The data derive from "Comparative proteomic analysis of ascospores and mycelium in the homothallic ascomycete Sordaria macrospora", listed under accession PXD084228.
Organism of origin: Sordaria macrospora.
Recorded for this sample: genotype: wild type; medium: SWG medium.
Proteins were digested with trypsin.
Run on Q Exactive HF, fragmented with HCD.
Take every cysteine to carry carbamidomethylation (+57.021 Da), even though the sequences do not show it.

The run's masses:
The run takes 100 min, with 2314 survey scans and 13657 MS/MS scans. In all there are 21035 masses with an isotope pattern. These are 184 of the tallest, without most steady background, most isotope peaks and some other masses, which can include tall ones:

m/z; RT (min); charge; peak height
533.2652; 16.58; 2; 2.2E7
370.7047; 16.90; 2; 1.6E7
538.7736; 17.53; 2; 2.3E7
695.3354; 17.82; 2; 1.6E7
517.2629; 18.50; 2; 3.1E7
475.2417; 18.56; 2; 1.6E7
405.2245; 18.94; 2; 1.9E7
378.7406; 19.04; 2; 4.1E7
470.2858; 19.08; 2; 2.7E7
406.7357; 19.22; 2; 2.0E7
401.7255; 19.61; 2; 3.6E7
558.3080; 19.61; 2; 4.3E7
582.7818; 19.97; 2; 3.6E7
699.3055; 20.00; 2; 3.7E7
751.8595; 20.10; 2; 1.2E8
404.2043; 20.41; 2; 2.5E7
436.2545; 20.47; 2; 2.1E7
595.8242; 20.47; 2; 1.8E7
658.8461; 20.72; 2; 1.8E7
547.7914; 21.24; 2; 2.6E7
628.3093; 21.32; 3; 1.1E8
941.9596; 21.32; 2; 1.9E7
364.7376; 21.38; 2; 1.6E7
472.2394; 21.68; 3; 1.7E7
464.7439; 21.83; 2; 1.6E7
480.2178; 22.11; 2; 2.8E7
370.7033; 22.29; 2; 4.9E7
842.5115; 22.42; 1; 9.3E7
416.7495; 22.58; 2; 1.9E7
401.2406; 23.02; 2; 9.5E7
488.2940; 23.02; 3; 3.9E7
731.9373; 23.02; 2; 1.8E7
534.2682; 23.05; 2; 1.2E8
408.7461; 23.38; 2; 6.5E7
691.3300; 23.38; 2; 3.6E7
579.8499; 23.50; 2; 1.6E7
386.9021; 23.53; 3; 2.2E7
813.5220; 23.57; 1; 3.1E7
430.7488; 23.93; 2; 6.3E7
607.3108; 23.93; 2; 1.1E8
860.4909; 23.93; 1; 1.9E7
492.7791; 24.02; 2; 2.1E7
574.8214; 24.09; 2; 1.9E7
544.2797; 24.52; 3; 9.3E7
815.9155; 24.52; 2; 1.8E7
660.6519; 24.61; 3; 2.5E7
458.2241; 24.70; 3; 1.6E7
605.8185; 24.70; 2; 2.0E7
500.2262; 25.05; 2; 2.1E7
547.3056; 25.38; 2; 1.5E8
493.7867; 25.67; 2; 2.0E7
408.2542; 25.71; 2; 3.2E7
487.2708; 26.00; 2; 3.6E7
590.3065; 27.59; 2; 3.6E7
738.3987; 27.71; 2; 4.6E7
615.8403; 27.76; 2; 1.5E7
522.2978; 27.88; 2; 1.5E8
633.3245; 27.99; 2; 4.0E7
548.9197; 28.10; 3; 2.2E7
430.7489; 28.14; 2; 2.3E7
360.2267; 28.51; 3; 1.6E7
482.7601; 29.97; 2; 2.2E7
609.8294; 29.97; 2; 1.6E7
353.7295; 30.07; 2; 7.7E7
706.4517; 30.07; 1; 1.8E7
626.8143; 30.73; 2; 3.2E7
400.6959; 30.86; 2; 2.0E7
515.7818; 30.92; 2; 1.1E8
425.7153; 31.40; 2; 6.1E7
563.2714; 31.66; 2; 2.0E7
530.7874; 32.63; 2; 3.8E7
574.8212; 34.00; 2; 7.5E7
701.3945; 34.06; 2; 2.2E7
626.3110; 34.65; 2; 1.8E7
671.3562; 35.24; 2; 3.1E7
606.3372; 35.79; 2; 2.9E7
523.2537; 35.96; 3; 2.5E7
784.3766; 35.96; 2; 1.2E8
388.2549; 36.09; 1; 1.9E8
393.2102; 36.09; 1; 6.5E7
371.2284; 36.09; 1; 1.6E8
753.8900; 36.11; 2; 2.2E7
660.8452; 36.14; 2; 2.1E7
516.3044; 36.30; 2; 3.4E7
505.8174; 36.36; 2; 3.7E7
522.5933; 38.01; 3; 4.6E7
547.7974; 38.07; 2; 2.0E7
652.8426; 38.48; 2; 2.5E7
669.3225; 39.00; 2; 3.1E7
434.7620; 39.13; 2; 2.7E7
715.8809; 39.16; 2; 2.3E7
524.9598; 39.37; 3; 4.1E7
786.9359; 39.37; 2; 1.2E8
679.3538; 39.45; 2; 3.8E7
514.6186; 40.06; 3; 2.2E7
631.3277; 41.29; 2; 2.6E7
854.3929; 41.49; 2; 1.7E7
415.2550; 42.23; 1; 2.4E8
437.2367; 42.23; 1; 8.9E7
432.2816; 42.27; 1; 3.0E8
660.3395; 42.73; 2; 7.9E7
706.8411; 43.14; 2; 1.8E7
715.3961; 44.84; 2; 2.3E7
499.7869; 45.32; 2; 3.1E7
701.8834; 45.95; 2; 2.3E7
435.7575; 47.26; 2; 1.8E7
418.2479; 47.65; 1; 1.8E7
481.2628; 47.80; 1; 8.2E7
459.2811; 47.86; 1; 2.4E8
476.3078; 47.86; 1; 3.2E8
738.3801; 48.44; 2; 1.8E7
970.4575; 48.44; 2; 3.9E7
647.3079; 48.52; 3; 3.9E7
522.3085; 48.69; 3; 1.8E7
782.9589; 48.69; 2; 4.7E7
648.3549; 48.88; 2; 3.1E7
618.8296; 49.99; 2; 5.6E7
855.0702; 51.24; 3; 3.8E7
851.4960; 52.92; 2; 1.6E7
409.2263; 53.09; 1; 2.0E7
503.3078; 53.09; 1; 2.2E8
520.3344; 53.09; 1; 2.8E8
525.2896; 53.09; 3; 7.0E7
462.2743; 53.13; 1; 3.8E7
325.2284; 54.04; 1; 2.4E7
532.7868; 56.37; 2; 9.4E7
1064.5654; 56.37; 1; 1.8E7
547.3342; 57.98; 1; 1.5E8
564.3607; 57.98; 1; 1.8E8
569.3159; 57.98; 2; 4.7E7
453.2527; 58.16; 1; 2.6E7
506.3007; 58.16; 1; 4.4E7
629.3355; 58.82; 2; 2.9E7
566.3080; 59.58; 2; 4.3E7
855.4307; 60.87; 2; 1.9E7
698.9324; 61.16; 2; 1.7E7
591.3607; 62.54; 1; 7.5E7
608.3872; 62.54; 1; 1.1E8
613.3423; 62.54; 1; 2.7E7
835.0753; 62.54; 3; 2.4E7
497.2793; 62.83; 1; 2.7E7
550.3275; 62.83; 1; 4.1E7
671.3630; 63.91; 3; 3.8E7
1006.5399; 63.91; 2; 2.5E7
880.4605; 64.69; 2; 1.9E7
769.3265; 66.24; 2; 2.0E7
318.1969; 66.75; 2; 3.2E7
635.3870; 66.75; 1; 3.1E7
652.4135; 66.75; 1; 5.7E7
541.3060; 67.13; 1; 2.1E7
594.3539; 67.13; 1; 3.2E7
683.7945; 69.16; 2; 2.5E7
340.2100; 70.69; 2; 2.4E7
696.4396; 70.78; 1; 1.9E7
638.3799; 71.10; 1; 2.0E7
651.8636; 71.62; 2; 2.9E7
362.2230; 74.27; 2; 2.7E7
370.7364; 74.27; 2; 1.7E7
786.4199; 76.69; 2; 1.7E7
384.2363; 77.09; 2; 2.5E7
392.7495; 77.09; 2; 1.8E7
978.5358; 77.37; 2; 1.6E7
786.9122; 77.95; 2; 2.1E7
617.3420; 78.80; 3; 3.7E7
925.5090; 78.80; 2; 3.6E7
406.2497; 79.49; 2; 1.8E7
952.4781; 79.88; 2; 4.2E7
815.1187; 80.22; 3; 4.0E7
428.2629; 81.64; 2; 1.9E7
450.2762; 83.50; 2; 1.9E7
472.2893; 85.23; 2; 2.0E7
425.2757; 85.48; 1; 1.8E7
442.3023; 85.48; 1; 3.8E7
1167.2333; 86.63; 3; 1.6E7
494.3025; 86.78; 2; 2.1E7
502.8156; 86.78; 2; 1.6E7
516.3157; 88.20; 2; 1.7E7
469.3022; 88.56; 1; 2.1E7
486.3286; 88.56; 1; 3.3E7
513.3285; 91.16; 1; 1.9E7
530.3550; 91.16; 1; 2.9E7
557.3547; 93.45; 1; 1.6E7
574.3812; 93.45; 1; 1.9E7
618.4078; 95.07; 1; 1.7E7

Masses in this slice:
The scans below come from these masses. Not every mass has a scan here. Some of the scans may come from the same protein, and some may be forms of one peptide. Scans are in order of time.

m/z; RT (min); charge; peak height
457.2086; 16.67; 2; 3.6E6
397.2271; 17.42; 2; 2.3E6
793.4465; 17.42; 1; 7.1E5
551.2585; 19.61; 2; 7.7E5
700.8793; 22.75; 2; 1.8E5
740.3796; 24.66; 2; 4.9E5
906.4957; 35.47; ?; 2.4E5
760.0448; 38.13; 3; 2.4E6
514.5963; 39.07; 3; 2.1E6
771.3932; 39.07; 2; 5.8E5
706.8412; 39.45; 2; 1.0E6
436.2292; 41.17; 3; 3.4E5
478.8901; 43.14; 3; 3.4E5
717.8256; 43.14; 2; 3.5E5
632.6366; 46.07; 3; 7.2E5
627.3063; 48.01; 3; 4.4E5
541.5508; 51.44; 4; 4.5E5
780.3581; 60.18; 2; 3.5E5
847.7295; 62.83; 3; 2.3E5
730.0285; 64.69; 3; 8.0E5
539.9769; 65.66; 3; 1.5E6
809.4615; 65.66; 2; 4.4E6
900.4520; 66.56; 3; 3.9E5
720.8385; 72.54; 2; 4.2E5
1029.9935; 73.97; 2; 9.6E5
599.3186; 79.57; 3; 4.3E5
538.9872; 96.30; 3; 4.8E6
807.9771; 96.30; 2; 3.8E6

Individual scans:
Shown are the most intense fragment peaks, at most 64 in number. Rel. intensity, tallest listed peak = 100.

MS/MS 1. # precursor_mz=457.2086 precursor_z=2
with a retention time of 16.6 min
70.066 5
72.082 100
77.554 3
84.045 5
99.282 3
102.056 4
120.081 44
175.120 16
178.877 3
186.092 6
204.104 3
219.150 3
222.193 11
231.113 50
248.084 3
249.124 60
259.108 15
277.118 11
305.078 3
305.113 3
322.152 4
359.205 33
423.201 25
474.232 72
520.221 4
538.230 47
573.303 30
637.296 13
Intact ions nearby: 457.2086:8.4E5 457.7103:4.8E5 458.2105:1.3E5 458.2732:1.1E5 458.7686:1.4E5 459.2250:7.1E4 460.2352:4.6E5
Fragment assignments: 72.08 -> immonium V; 474.23 -> y4-CH4SO; 249.12 -> a2; 538.23 -> y4; 120.08 -> immonium F; 359.21 -> y3-CH4SO; 573.30 -> y5-CH4SO; 423.20 -> y3; 175.12 -> y1; 259.11 -> b2-H2O; 637.30 -> y5; 277.12 -> b2; 84.05 -> immonium E-H2O; 520.22 -> y4-H2O; 322.15 -> y2; 102.06 -> a1
What it could be:
1) EFVDTM[Oxidation]R 0.99
Source protein: ATP citrate synthase (acl1, A0A8S8ZNB4)

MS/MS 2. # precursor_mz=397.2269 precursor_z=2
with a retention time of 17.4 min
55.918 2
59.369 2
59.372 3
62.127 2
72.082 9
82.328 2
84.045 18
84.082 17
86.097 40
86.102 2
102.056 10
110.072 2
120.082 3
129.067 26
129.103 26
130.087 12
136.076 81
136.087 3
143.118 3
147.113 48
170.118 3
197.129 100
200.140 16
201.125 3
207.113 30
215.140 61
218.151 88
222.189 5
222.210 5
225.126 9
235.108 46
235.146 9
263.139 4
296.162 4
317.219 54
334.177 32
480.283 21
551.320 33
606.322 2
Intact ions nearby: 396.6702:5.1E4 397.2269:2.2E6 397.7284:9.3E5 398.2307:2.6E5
Fragment assignments: 218.15 -> y2; 136.08 -> immonium Y; 215.14 -> a2; 317.22 -> y3; 147.11 -> y1; 235.11 -> internal AY; 86.10 -> immonium L/I; 551.32 -> y5; 334.18 -> internal AYV; 207.11 -> internal AY-CO; 129.10 -> y1-H2O; 480.28 -> y4; 84.05 -> immonium E-H2O; 84.08 -> immonium K-NH3; 200.14 -> y2-H2O; 130.09 -> y1-NH3; 102.06 -> a1; 72.08 -> immonium V; 225.13 -> b2-H2O; 235.15 -> internal YV-CO; 296.16 -> b3-H2O; 263.14 -> internal YV; 201.13 -> y2-NH3
What it could be:
1) EIAYVAK 0.99
Source protein: ATP citrate synthase (acl1, A0A8S8ZNB4)

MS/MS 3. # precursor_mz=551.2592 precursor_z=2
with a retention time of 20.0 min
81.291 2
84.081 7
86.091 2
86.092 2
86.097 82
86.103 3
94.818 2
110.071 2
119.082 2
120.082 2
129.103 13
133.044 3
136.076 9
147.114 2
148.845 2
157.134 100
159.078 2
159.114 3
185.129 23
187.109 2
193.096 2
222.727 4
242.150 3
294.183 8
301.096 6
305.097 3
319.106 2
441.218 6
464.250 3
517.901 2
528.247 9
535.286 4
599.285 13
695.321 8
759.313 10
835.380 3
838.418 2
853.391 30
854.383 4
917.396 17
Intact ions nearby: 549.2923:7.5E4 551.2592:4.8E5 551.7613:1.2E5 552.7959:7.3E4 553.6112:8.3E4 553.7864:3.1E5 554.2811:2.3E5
Fragment assignments: 157.13 -> a2; 86.10 -> immonium L/I; 853.39 -> y8-CH4SO; 185.13 -> b2; 917.40 -> y8; 129.10 -> y1-H2O; 599.29 -> y5; 759.31 -> y6; 528.25 -> y4; 294.18 -> y2; 695.32 -> y6-CH4SO; 84.08 -> immonium K-NH3; 441.22 -> y3; 301.10 -> internal GTC-H2O; 535.29 -> y5-CH4SO; 464.25 -> y4-CH4SO; 133.04 -> immonium C(cam); 242.15 -> b3; 159.08 -> internal GT; 319.11 -> internal GTC; 120.08 -> immonium F; 147.11 -> y1
What it could be:
1) AIGTCASM[Oxidation]FK 0.99
Source protein: ATP citrate synthase (acl1, A0A8S8ZNB4)

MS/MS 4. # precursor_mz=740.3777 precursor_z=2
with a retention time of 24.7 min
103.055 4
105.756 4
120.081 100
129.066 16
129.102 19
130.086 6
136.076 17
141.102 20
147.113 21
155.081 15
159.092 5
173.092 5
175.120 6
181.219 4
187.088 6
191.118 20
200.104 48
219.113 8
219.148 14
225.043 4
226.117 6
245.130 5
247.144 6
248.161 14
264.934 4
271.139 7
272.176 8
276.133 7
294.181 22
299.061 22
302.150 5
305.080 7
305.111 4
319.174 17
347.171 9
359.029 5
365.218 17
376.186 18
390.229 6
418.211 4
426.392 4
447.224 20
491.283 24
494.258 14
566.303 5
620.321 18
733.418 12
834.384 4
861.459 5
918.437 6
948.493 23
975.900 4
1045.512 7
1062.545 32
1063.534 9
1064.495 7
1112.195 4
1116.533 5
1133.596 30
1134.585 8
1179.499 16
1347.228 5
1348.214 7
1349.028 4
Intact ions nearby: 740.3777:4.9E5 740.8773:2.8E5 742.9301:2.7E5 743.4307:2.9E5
Fragment assignments: 120.08 -> immonium F; 200.10 -> b3; 1062.55 -> y10; 1133.60 -> y11; 491.28 -> y5; 948.49 -> y9; 147.11 -> y1; 191.12 -> internal AF-CO; 129.10 -> y1-H2O; 620.32 -> y6; 319.17 -> a4; 129.07 -> b2; 155.08 -> internal TA-H2O; 248.16 -> y2; 733.42 -> y7; 347.17 -> b4; 219.11 -> internal AF; 276.13 -> internal GAF; 1045.51 -> y10-NH3; 390.23 -> y4; 130.09 -> y1-NH3; 173.09 -> internal TA; 1116.53 -> y11-NH3; 861.46 -> y8; 418.21 -> b5
What it could be:
1) AGAFANSQLETAATK 0.99
Source protein: ATP citrate synthase (acl1, A0A8S8ZNB4)

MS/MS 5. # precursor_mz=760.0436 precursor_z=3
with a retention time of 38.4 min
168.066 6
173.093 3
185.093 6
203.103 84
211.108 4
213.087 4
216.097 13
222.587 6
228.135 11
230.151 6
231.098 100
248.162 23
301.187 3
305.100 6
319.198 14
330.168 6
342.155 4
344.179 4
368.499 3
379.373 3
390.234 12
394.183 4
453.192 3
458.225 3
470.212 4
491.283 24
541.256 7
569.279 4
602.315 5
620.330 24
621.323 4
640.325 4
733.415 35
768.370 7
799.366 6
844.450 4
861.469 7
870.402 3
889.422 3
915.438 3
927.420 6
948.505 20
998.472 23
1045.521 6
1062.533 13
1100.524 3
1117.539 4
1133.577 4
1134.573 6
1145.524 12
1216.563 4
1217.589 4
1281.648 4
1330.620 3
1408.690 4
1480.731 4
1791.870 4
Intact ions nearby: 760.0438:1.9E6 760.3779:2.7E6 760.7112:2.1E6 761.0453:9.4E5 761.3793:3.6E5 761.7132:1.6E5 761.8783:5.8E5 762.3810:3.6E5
Compared with scan 4, this peptide measures about 798.37 Da heavier. The peaks in common include that scan's y4, y5, y6, y7, y8, y9, y10 and y11. Shifted by that mass: that scan's b2 to 927.42 (b9 here), b3 to 998.47 (b10 here), b4 to 1145.52 (b11 here), b5 to 1216.56 (b12 here).
Fragment assignments: 231.10 -> b2; 203.10 -> a2; 733.42 -> y7; 620.33 -> y6; 491.28 -> y5; 248.16 -> y2; 998.47 -> b10; 948.51 -> y9; 319.20 -> y3; 216.10 -> internal SQ; 1062.53 -> y10; 390.23 -> y4; 1145.52 -> b11; 228.14 -> internal VQ; 861.47 -> y8; 1045.52 -> y10-NH3; 927.42 -> b9; 230.15 -> y2-H2O; 1134.57 -> y11 iso1; 799.37 -> b7; 330.17 -> b3; 602.32 -> y6-H2O; 1117.54 -> a11; 1133.58 -> y11; 213.09 -> b2-H2O; 1216.56 -> b12; 844.45 -> y8-NH3; 1408.69 -> y14; 470.21 -> internal QFGH; 344.18 -> internal LET; 342.16 -> internal FGH; 870.40 -> b8; 458.23 -> b4; 173.09 -> internal TA; 301.19 -> y3-H2O; 1330.62 -> b13
What it could be:
1) TEVQFGHAGAFANSQLETAATK 0.99
Source protein: ATP citrate synthase (acl1, A0A8S8ZNB4)

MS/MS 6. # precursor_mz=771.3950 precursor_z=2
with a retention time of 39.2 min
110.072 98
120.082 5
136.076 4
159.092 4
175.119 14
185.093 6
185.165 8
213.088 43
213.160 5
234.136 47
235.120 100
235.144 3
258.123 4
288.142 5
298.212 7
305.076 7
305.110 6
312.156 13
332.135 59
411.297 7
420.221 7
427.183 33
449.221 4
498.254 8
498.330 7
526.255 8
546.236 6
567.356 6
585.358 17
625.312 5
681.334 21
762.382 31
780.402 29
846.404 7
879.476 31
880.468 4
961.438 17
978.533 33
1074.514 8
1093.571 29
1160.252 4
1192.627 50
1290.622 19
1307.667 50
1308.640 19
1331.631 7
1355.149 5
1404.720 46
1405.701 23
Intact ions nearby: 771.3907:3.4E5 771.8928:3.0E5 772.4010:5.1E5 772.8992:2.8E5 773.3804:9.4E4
Fragment assignments: 235.12 -> b2; 110.07 -> immonium H; 332.14 -> b3-H2O; 1307.67 -> y12; 1192.63 -> y11; 1404.72 -> y13; 213.09 -> internal PD; 978.53 -> y9; 427.18 -> internal PDVD; 879.48 -> y8; 762.38 -> b7; 780.40 -> y7; 1093.57 -> y10; 681.33 -> y6; 1290.62 -> y12-NH3; 175.12 -> y1; 312.16 -> internal PDV; 526.26 -> internal PDVDV; 420.22 -> y4; 298.21 -> internal VVV; 546.24 -> b5-H2O; 185.09 -> internal PD-CO; 120.08 -> immonium F; 449.22 -> b4
What it could be:
1) HPDVDVVVNFASSR 0.99
Source protein: ATP citrate synthase (acl1, A0A8S8ZNB4)

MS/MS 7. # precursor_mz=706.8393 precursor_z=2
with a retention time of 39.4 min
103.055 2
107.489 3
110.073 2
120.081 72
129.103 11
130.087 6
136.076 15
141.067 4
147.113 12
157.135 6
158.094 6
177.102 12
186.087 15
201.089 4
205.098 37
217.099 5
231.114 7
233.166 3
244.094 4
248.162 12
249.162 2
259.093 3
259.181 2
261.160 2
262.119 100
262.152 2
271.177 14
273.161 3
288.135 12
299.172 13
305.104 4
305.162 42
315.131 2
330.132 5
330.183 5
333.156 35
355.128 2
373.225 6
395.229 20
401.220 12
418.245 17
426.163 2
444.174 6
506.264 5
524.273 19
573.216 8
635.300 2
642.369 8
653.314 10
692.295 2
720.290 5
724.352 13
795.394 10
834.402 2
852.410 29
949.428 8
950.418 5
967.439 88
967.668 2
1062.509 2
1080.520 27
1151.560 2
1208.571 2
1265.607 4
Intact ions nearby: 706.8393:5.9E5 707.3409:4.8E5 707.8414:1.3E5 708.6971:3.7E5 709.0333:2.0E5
Fragment assignments: 262.12 -> b3; 967.44 -> y9; 120.08 -> immonium F; 305.16 -> a4; 205.10 -> b2; 333.16 -> b4; 852.41 -> y8; 1080.52 -> y10; 395.23 -> y3; 524.27 -> y4; 186.09 -> internal GGA; 299.17 -> internal GGAL; 724.35 -> y6; 177.10 -> a2; 147.11 -> y1; 248.16 -> y2; 129.10 -> y1-H2O; 653.31 -> y5; 795.39 -> y7; 949.43 -> y9-H2O; 130.09 -> y1-NH3; 330.13 -> internal AEE; 506.26 -> y4-H2O; 950.42 -> y9-NH3; 201.09 -> internal AE; 244.09 -> internal DGA; 1265.61 -> y13; 259.09 -> internal EE; 1062.51 -> y10-H2O; 315.13 -> internal DGAA; 834.40 -> y8-H2O; 1208.57 -> y12; 635.30 -> y5-H2O; 1151.56 -> y11
What it could be:
1) FGGALDGAAEEFTK 0.99
Source protein: ATP citrate synthase (acl1, A0A8S8ZNB4)

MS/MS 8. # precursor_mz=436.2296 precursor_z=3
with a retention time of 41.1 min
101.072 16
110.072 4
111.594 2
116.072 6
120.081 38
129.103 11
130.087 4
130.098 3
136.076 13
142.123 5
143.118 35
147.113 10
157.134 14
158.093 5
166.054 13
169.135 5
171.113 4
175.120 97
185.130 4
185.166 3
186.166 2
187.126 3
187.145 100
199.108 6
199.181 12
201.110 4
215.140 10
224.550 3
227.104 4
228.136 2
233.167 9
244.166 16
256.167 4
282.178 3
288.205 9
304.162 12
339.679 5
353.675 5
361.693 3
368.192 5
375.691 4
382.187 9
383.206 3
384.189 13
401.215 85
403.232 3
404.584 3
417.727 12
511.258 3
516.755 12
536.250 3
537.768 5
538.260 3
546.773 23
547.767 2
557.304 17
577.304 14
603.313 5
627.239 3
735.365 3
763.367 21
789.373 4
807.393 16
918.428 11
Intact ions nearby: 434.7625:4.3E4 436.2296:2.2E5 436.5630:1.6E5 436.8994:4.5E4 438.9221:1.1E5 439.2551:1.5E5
Fragment assignments: 187.15 -> a2; 175.12 -> y1; 401.22 -> y3; 546.77 -> y10(2+); 557.30 -> y5; 807.39 -> b8; 157.13 -> internal IA-CO; 384.19 -> y3-NH3; 304.16 -> y2; 215.14 -> b2; 199.11 -> internal PE-CO; 158.09 -> y1-NH3; 603.31 -> y11(2+); 537.77 -> y10-H2O(2+); 185.13 -> internal IA; 227.10 -> internal PE; 201.11 -> y3(2+); 383.21 -> y3-H2O; 511.26 -> y9(2+); 538.26 -> y10-NH3(2+)
What it could be:
1) TIAIIAEGVPER and a calcium ion in place of two protons (+37.947 Da), position not fixed by the fragments 0.90
Source protein: ATP citrate synthase (acl1, A0A8S8ZNB4)

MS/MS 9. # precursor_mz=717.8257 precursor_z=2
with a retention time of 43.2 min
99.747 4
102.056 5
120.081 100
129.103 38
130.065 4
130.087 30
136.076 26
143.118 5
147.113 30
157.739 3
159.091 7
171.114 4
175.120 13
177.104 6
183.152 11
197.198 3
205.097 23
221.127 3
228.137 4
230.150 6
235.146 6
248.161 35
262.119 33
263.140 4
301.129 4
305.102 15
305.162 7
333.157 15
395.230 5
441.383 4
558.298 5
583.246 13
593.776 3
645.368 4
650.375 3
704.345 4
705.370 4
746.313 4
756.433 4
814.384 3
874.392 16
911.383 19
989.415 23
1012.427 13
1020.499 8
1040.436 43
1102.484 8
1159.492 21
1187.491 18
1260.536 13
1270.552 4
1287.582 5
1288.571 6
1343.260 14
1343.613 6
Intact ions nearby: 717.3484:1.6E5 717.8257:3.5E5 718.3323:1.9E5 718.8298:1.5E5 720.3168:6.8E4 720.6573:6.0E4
Compared with scan 7, the neutral mass is about 21.97 Da heavier. Recurring here: that scan's b2, b3, b4, y1, y2 and y3. Shifted by that mass: scan 7's y9 to 989.42, y10 to 1102.48, y13 to 1287.58.
Fragment assignments: 120.08 -> immonium F; 1040.44 -> b11; 129.10 -> y1-H2O; 248.16 -> y2; 262.12 -> b3; 147.11 -> y1; 130.09 -> y1-NH3; 989.42 -> y9; 205.10 -> b2; 911.38 -> b10; 1187.49 -> b12; 333.16 -> b4; 583.25 -> b6; 1102.48 -> y10; 305.16 -> a4; 230.15 -> y2-H2O; 177.10 -> a2; 1288.57 -> b13; 1287.58 -> y13; 102.06 -> immonium E; 395.23 -> y3; 1270.55 -> b13-H2O
What it could be:
1) FGGALDGAAEEFTK, carrying a sodium ion in place of a proton (+21.982 Da) at an undetermined site 0.90
Source protein: ATP citrate synthase (acl1, A0A8S8ZNB4)

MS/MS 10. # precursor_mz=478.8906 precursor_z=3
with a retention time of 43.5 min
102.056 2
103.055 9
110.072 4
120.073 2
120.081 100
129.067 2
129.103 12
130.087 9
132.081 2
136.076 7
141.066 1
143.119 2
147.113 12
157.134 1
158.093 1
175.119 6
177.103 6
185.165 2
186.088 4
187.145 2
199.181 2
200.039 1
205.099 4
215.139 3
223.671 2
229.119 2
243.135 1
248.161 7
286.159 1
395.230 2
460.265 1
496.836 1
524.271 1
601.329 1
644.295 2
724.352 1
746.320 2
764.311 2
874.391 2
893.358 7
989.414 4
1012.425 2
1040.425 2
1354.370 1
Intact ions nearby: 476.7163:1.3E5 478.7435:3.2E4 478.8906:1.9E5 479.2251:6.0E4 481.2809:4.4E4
Same neutral mass as scan 9, in a different charge state and at about the same time. A modification may sit on another residue here, which would move the fragments between the two sites. Shared peaks include that scan's b2, b11, y1, y2, y3 and y9.
Fragment assignments: 120.08 -> immonium F; 147.11 -> y1; 129.10 -> y1-H2O; 130.09 -> y1-NH3; 248.16 -> y2; 177.10 -> a2; 989.41 -> y9; 186.09 -> internal GGA; 205.10 -> b2; 644.30 -> y13(2+); 102.06 -> immonium E; 229.12 -> internal LD; 129.07 -> internal GA; 395.23 -> y3; 746.32 -> y6; 1040.43 -> b11; 874.39 -> y8; 524.27 -> y4
What it could be:
1) FGGALDGAAEEFTK plus a sodium ion in place of a proton (+21.982 Da), site not determined 0.90
Source protein: ATP citrate synthase (acl1, A0A8S8ZNB4)

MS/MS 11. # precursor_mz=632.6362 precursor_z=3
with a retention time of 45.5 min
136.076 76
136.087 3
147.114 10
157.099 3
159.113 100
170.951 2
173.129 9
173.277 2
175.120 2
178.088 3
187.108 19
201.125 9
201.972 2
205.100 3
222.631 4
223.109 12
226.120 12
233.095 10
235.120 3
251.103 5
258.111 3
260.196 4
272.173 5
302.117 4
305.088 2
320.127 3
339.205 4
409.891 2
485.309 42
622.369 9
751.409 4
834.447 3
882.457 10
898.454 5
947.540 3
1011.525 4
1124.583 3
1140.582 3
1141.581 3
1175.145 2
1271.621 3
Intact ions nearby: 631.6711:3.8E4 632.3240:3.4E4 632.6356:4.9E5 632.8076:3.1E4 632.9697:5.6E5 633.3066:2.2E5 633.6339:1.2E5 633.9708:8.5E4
Fragment assignments: 159.11 -> a2; 136.08 -> immonium Y; 485.31 -> y4; 187.11 -> b2; 223.11 -> internal YS-CO; 226.12 -> internal PQ; 233.10 -> internal TM; 147.11 -> y1; 622.37 -> y5; 251.10 -> internal YS; 898.45 -> y7; 339.21 -> internal PQI; 260.20 -> y2; 1011.53 -> y8; 302.12 -> internal STM-H2O; 751.41 -> y6; 205.10 -> internal TM-CO; 1271.62 -> y10; 320.13 -> internal STM; 834.45 -> y7-CH4SO; 1141.58 -> y9 iso1; 1140.58 -> y9; 235.12 -> internal HP; 947.54 -> y8-CH4SO
What it could be:
1) SVYSSTMELM[Oxidation]EHPQIK 0.80
2) SVYSSTM[Oxidation]ELMEHPQIK 0.15
The doubt is over which residue is modified.
Source protein: ATP citrate synthase (acl1, A0A8S8ZNB4)

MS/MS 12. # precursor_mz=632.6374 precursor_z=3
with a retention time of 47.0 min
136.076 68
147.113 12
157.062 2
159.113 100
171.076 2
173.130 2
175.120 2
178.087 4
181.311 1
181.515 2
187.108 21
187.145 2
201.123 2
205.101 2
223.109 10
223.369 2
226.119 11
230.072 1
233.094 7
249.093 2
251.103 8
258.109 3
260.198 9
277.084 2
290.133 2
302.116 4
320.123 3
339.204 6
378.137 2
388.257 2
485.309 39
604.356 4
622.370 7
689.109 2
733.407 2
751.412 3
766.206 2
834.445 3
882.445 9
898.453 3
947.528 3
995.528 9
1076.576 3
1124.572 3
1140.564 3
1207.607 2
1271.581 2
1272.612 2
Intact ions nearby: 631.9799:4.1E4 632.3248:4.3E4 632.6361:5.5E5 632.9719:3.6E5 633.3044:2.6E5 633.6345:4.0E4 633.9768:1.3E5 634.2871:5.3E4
Fragment assignments: 159.11 -> a2; 136.08 -> immonium Y; 485.31 -> y4; 187.11 -> b2; 147.11 -> y1; 226.12 -> internal PQ; 223.11 -> internal YS-CO; 882.45 -> y7; 995.53 -> y8; 260.20 -> y2; 251.10 -> internal YS; 233.09 -> internal YS-H2O; 622.37 -> y5; 339.20 -> internal PQI; 751.41 -> y6; 1124.57 -> y9; 277.08 -> internal M[Oxidation]E; 388.26 -> y3; 733.41 -> y6-H2O; 378.14 -> internal TM[Oxidation]E
What it could be:
1) SVYSSTM[Oxidation]ELMEHPQIK 0.95
Source protein: ATP citrate synthase (acl1, A0A8S8ZNB4)

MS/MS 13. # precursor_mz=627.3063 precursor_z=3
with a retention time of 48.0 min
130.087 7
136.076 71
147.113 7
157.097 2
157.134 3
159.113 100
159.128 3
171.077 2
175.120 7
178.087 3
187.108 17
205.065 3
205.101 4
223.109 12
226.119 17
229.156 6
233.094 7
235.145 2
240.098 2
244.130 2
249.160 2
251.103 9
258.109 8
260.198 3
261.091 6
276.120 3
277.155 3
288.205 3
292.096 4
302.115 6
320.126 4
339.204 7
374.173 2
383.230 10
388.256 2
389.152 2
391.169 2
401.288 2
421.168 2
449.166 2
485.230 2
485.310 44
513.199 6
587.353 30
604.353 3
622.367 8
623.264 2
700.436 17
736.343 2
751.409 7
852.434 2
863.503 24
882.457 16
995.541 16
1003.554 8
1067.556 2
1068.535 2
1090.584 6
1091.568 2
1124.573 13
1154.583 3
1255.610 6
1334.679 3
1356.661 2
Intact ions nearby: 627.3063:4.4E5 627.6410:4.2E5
Against scan 12, the neutral mass is about 15.99 Da lighter. Recurring here: scan 12's y2, y3, y4, y5, y6, y7, y8 and y9.
Fragment assignments: 159.11 -> a2; 136.08 -> immonium Y; 485.31 -> y4; 187.11 -> b2; 226.12 -> internal PQ; 882.46 -> y7; 995.54 -> y8; 1124.57 -> y9; 223.11 -> internal YS-CO; 251.10 -> internal YS; 622.37 -> y5; 258.11 -> internal SST-H2O; 147.11 -> y1; 233.09 -> internal TM; 751.41 -> y6; 339.20 -> internal PQI; 130.09 -> y1-NH3; 261.09 -> internal ME; 1255.61 -> y10; 302.12 -> internal STM-H2O; 205.10 -> internal TM-CO; 320.13 -> internal STM; 260.20 -> y2; 276.12 -> internal SST; 388.26 -> y3; 374.17 -> internal MEL; 1356.66 -> y11
What it could be:
1) SVYSSTMELMEHPQIK 0.99
Source protein: ATP citrate synthase (acl1, A0A8S8ZNB4)

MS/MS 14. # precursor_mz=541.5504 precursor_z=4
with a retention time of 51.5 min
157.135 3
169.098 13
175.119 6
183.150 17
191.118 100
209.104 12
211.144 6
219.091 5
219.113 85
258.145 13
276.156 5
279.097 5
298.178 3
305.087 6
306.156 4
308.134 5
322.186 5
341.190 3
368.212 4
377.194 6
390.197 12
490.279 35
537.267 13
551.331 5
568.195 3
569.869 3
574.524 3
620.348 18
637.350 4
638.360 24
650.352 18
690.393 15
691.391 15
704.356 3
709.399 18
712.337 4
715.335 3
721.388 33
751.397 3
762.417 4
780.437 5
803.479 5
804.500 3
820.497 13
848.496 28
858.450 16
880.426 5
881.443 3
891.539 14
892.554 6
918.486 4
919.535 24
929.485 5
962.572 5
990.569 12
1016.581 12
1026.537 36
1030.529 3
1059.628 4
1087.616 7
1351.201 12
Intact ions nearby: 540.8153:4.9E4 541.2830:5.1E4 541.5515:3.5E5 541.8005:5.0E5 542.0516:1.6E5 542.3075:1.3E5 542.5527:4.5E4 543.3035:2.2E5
Fragment assignments: 191.12 -> a2; 219.11 -> b2; 1026.54 -> y9; 490.28 -> internal PAHAL; 721.39 -> y6; 638.36 -> internal PSRPLS; 650.35 -> y5; 183.15 -> internal PL-CO; 858.45 -> y7; 537.27 -> y4; 258.15 -> y2-H2O; 169.10 -> internal AP; 209.10 -> internal AH; 390.20 -> y3; 377.19 -> internal PAHA; 211.14 -> internal PL; 551.33 -> internal PSRPL; 929.49 -> y8; 276.16 -> y2; 322.19 -> internal HAL; 637.35 -> internal PAHALF; 306.16 -> internal PAH; 298.18 -> internal PLS; 704.36 -> y6-NH3
What it could be:
1) FAAPSRPLSPLPAHALFNEK 0.90
Source protein: ATP citrate synthase (acl1, A0A8S8ZNB4)

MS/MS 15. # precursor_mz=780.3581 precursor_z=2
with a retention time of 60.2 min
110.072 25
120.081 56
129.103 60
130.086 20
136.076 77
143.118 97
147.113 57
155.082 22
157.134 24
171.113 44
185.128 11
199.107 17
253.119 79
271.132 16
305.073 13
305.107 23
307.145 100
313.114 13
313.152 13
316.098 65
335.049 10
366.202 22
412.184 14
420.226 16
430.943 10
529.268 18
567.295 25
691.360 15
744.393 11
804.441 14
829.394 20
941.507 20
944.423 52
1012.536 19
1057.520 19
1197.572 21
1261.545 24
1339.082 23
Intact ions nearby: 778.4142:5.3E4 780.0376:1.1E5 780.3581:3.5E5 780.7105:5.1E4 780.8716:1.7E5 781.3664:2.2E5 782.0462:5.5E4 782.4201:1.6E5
Fragment assignments: 307.15 -> y2; 143.12 -> a2; 129.10 -> y1-H2O; 147.11 -> y1; 120.08 -> immonium F; 944.42 -> y7; 171.11 -> b2; 567.30 -> y4; 1261.55 -> y10; 130.09 -> y1-NH3; 829.39 -> y6; 1057.52 -> y8; 420.23 -> y3
What it could be:
1) AVQGM[Oxidation]LDFDFICK 0.90
Source protein: ATP citrate synthase (acl1, A0A8S8ZNB4)

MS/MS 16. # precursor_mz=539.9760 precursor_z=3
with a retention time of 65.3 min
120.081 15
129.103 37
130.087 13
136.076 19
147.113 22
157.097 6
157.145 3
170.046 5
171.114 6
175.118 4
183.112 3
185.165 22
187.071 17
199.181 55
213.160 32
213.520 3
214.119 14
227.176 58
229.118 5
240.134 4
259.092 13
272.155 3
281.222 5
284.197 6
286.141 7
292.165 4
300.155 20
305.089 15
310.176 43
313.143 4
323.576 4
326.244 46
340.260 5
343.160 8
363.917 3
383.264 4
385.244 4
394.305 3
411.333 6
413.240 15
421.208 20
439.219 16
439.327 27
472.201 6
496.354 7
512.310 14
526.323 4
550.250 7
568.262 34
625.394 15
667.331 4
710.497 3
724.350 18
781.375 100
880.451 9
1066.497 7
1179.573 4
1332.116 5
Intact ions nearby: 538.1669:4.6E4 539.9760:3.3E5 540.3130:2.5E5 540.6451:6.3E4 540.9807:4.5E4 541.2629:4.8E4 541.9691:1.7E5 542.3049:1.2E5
Fragment assignments: 781.38 -> y7; 227.18 -> b2; 199.18 -> a2; 326.24 -> b3; 310.18 -> y2; 129.10 -> y1-H2O; 568.26 -> y4; 213.16 -> internal LV; 439.33 -> b4; 185.17 -> internal LV-CO; 147.11 -> y1; 300.16 -> internal LGE; 421.21 -> y3-H2O; 136.08 -> immonium Y; 724.35 -> y6; 187.07 -> internal GE; 439.22 -> y3; 413.24 -> internal LLGE; 214.12 -> internal VGG; 130.09 -> y1-NH3; 259.09 -> internal EE; 880.45 -> y8; 343.16 -> internal GEVG; 286.14 -> internal GEV; 1066.50 -> y10; 550.25 -> y4-H2O; 284.20 -> internal LLG; 411.33 -> a4; 157.10 -> internal VG; 171.11 -> internal LG; 229.12 -> internal EV; 383.26 -> internal VLLG; 667.33 -> y5; 292.17 -> y2-H2O
What it could be:
1) ILVLLGEVGGVEEYK 0.99
Source protein: ATP citrate synthase (acl1, A0A8S8ZNB4)

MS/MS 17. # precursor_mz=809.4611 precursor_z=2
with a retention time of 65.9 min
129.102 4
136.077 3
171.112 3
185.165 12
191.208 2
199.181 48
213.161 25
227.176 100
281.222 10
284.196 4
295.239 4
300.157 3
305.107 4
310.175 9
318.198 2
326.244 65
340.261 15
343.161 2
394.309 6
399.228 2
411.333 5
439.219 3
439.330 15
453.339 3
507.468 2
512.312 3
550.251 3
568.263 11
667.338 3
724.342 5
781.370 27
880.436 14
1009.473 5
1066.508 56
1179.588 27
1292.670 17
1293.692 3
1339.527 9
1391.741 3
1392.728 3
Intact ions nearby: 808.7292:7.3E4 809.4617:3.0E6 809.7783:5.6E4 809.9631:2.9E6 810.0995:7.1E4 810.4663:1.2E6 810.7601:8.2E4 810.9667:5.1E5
The same neutral mass as scan 16, in a different charge state. Recurring here: scan 16's y2, y3, y4, y5, y6, y7, y8 and y10.
Fragment assignments: 227.18 -> b2; 326.24 -> b3; 1066.51 -> y10; 199.18 -> a2; 781.37 -> y7; 1179.59 -> y11; 213.16 -> internal LV; 1292.67 -> y12; 439.33 -> b4; 880.44 -> y8; 185.17 -> internal LV-CO; 568.26 -> y4; 310.18 -> y2; 411.33 -> a4; 1009.47 -> y9; 724.34 -> y6; 284.20 -> internal LLG; 129.10 -> y1-H2O; 550.25 -> y4-H2O; 1391.74 -> y13; 439.22 -> y3; 171.11 -> internal LG; 300.16 -> internal LGE; 667.34 -> y5; 136.08 -> immonium Y; 343.16 -> internal GEVG
What it could be:
1) ILVLLGEVGGVEEYK 0.99
Source protein: ATP citrate synthase (acl1, A0A8S8ZNB4)

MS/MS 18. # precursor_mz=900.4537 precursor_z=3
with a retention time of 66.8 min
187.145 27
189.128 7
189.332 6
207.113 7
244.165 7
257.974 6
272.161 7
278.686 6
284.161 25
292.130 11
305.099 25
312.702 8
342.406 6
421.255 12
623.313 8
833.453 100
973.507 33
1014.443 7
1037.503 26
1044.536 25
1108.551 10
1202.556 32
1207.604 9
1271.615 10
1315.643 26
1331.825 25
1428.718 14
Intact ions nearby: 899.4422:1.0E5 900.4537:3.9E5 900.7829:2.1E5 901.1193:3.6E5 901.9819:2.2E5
Fragment assignments: 833.45 -> y7; 973.51 -> y9-CH4SO; 1202.56 -> b11; 1315.64 -> b12; 1037.50 -> y9; 284.16 -> b3-H2O; 1428.72 -> b13; 421.26 -> y3; 292.13 -> internal YAG; 1271.62 -> y11; 1108.55 -> y10; 1207.60 -> y11-CH4SO; 623.31 -> y5
What it could be:
1) ISTISDDRGQELLYAGM[Oxidation]PISDVFR 0.90
Source protein: ATP citrate synthase (acl1, A0A8S8ZNB4)

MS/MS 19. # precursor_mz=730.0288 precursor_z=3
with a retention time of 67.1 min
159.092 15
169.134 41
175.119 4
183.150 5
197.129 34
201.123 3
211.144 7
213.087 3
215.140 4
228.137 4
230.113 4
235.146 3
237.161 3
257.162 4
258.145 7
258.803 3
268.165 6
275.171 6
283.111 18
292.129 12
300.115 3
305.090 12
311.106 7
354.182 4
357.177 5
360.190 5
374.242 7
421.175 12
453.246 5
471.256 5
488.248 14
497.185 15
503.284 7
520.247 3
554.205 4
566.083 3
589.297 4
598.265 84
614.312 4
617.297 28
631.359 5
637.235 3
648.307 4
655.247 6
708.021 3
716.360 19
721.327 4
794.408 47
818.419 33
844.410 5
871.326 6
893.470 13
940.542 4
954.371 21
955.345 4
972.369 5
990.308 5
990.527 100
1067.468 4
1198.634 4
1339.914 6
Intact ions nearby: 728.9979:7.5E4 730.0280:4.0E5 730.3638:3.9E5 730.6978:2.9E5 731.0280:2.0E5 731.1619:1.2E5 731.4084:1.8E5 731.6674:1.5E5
Fragment assignments: 990.53 -> y8; 794.41 -> y6; 169.13 -> internal PV-CO; 197.13 -> internal PV; 954.37 -> b8-H2O; 716.36 -> internal PVYQEV; 283.11 -> a2; 497.19 -> b3; 159.09 -> immonium W; 488.25 -> internal PVYQ; 893.47 -> y7; 292.13 -> internal YQ; 258.15 -> y2-NH3; 374.24 -> y3; 503.28 -> y4; 211.14 -> internal LP; 311.11 -> b2; 655.25 -> b5; 275.17 -> y2; 871.33 -> b7; 183.15 -> internal LP-CO; 357.18 -> internal QEV; 360.19 -> internal PVY; 972.37 -> b8; 614.31 -> y5-NH3; 554.21 -> b4; 257.16 -> y2-H2O; 215.14 -> internal TL; 637.24 -> b5-H2O
What it could be:
1) M[Oxidation]YWGTSETLLPVYQEVQK 0.99
Source protein: ATP citrate synthase (acl1, A0A8S8ZNB4)

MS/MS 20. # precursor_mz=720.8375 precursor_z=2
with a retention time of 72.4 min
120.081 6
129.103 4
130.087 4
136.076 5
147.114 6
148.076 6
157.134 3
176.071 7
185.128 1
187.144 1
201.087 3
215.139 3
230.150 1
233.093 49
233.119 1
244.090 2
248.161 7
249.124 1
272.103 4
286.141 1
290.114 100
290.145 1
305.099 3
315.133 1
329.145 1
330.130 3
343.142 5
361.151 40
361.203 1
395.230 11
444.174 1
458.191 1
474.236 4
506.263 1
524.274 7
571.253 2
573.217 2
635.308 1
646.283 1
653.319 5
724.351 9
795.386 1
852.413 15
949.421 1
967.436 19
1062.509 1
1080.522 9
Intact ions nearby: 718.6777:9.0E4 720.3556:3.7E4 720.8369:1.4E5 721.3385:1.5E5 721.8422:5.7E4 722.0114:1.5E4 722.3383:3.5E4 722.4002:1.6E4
Against scan 7, the neutral mass is about 28.00 Da heavier. The peaks in common include that scan's y3, y4, y5, y6, y7, y8, y9 and y10. Moved by the same mass: scan 7's b2 to 233.09, b3 to 290.11, b4 to 361.15.
Fragment assignments: 290.11 -> b3; 233.09 -> b2; 361.15 -> b4; 967.44 -> y9; 852.41 -> y8; 395.23 -> y3; 1080.52 -> y10; 724.35 -> y6; 248.16 -> y2; 524.27 -> y4; 176.07 -> b1; 120.08 -> immonium F; 148.08 -> a1; 147.11 -> y1; 653.32 -> y5; 343.14 -> b4-H2O; 272.10 -> b3-H2O; 129.10 -> y1-H2O; 130.09 -> y1-NH3; 474.24 -> b5; 201.09 -> internal AE; 157.13 -> internal AL-CO; 330.13 -> internal AEE; 571.25 -> b6-H2O; 249.12 -> internal FT; 795.39 -> y7; 185.13 -> internal AL; 506.26 -> y4-H2O; 230.15 -> y2-H2O; 315.13 -> internal DGAA; 949.42 -> y9-H2O; 646.28 -> b7; 1062.51 -> y10-H2O; 635.31 -> y5-H2O; 329.15 -> internal GAAE; 286.14 -> internal LDG
What it could be:
1) [Formyl]-FGGALDGAAEEFTK 0.90
Source protein: ATP citrate synthase (acl1, A0A8S8ZNB4)

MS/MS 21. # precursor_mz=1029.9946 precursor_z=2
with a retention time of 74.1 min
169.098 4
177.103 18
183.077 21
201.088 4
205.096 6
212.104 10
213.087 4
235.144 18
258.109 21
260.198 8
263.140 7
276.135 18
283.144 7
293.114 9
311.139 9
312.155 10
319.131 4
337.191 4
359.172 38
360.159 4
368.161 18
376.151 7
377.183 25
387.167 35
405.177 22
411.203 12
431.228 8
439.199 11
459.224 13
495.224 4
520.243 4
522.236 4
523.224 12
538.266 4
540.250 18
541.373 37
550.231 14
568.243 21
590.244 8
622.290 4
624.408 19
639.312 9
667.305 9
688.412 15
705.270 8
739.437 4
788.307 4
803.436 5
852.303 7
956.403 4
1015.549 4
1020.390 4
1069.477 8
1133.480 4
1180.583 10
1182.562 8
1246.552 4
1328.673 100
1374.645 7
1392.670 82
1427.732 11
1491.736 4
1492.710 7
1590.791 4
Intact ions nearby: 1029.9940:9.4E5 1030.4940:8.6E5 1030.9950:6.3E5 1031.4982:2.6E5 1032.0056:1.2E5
Fragment assignments: 1328.67 -> y12-CH4SO; 1392.67 -> y12; 541.37 -> y5; 387.17 -> b4-H2O; 377.18 -> a4; 405.18 -> b4; 258.11 -> b3; 183.08 -> b2-H2O; 568.24 -> b5; 624.41 -> y6-CH4SO; 540.25 -> a5; 368.16 -> internal GFY; 276.14 -> internal AGF; 688.41 -> y6; 550.23 -> b5-H2O; 439.20 -> internal AGFY; 1180.58 -> y10; 312.16 -> internal VPD; 667.31 -> b6; 639.31 -> y11-H2O(2+); 705.27 -> internal PDTFED; 260.20 -> y2; 590.24 -> internal PDTFE; 1374.65 -> y12-H2O; 803.44 -> y7; 1491.74 -> y13; 201.09 -> b2; 739.44 -> y7-CH4SO; 1015.55 -> y9-CH4SO
What it could be:
1) EAGFYVPDTFEDM[Oxidation]PALLK 0.99
Source protein: ATP citrate synthase (acl1, A0A8S8ZNB4)

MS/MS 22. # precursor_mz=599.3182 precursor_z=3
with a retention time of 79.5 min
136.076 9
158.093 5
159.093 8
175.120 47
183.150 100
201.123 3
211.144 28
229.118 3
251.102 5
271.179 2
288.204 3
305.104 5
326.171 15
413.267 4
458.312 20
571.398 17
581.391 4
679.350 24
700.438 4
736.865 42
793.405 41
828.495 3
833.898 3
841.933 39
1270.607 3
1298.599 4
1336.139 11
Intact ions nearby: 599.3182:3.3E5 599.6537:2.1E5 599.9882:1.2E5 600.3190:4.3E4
Fragment assignments: 183.15 -> a2; 175.12 -> y1; 736.87 -> y12(2+); 793.41 -> y13(2+); 841.93 -> y14(2+); 211.14 -> b2; 458.31 -> y4; 571.40 -> y5; 136.08 -> immonium Y; 159.09 -> immonium W; 158.09 -> y1-NH3; 251.10 -> internal ID[Cation:Na]; 700.44 -> y6; 288.20 -> y2; 828.50 -> y7; 271.18 -> y2-NH3
What it could be:
1) IPIDYSWAQELGLIR and a sodium ion in place of a proton (+21.982 Da), position not fixed by the fragments 0.90
Source protein: ATP citrate synthase (acl1, A0A8S8ZNB4)

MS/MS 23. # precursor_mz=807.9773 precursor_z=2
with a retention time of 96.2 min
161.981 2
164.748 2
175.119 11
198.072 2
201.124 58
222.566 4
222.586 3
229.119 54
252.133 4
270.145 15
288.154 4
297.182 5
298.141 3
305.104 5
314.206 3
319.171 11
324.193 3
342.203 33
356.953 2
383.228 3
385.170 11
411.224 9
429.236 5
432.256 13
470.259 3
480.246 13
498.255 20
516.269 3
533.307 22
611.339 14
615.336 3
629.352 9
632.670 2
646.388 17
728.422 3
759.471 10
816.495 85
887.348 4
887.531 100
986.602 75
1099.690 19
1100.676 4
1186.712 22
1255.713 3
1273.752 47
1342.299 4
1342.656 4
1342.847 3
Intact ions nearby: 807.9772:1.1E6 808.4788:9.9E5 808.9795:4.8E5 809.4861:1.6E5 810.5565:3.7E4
Fragment assignments: 887.53 -> y9; 816.50 -> y8; 986.60 -> y10; 201.12 -> a2; 229.12 -> b2; 1273.75 -> y13; 342.20 -> b3; 1186.71 -> y12; 533.31 -> y5; 498.26 -> b5-H2O; 1099.69 -> y11; 646.39 -> y6; 270.15 -> internal ISS-H2O; 611.34 -> b6-H2O; 432.26 -> y4; 319.17 -> y3; 175.12 -> y1; 759.47 -> y7; 411.22 -> b4-H2O; 629.35 -> b6; 429.24 -> b4; 288.15 -> internal ISS; 728.42 -> b7; 324.19 -> b3-H2O; 314.21 -> a3; 516.27 -> b5
What it could be:
1) DLISSLVAGLLTIGSR 0.99
Source protein: ATP citrate synthase (acl1, A0A8S8ZNB4)

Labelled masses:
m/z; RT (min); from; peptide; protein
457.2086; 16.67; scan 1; EFVDTM[Oxidation]R; acl1
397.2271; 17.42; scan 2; EIAYVAK; acl1
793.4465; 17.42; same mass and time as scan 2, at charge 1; EIAYVAK; acl1
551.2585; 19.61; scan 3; AIGTCASM[Oxidation]FK; acl1
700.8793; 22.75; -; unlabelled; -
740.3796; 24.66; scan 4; AGAFANSQLETAATK; acl1
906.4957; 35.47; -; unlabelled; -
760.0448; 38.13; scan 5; TEVQFGHAGAFANSQLETAATK; acl1
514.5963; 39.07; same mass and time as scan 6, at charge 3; HPDVDVVVNFASSR; acl1
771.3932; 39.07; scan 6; HPDVDVVVNFASSR; acl1
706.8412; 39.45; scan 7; FGGALDGAAEEFTK; acl1
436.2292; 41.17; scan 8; TIAIIAEGVPER plus a calcium ion in place of two protons (+37.947 Da), site not determined; acl1
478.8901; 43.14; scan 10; FGGALDGAAEEFTK plus a sodium ion in place of a proton (+21.982 Da), site not determined; acl1
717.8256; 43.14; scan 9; FGGALDGAAEEFTK with a sodium ion in place of a proton (+21.982 Da); the site is not settled; acl1
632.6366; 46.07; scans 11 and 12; SVYSSTM[Oxidation]ELMEHPQIK; acl1
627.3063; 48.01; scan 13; SVYSSTMELMEHPQIK; acl1
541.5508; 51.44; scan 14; FAAPSRPLSPLPAHALFNEK; acl1
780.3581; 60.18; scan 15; AVQGM[Oxidation]LDFDFICK; acl1
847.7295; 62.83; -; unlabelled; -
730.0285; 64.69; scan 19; M[Oxidation]YWGTSETLLPVYQEVQK; acl1
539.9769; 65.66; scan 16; ILVLLGEVGGVEEYK; acl1
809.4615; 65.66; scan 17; ILVLLGEVGGVEEYK; acl1
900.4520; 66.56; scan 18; ISTISDDRGQELLYAGM[Oxidation]PISDVFR; acl1
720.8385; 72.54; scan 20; [Formyl]-FGGALDGAAEEFTK; acl1
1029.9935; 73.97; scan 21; EAGFYVPDTFEDM[Oxidation]PALLK; acl1
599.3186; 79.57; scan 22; IPIDYSWAQELGLIR and a sodium ion in place of a proton (+21.982 Da), position not fixed by the fragments; acl1
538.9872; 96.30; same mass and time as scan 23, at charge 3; DLISSLVAGLLTIGSR; acl1
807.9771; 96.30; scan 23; DLISSLVAGLLTIGSR; acl1

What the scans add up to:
- Scans 1, 2, 3, 4, 5, 6, 7, 8, 9, 10, 11, 12, 13, 14, 15, 16, 17, 18, 19, 20, 21, 22 and 23: 17 peptides of ATP citrate synthase (acl1, A0A8S8ZNB4). These scans cover residues 37-56, 68-80, 101-118, 123-164, 168-174, 272-286, 304-335, 341-358, 381-395, 401-424, 479-508 and 518-524 of its 674 residues.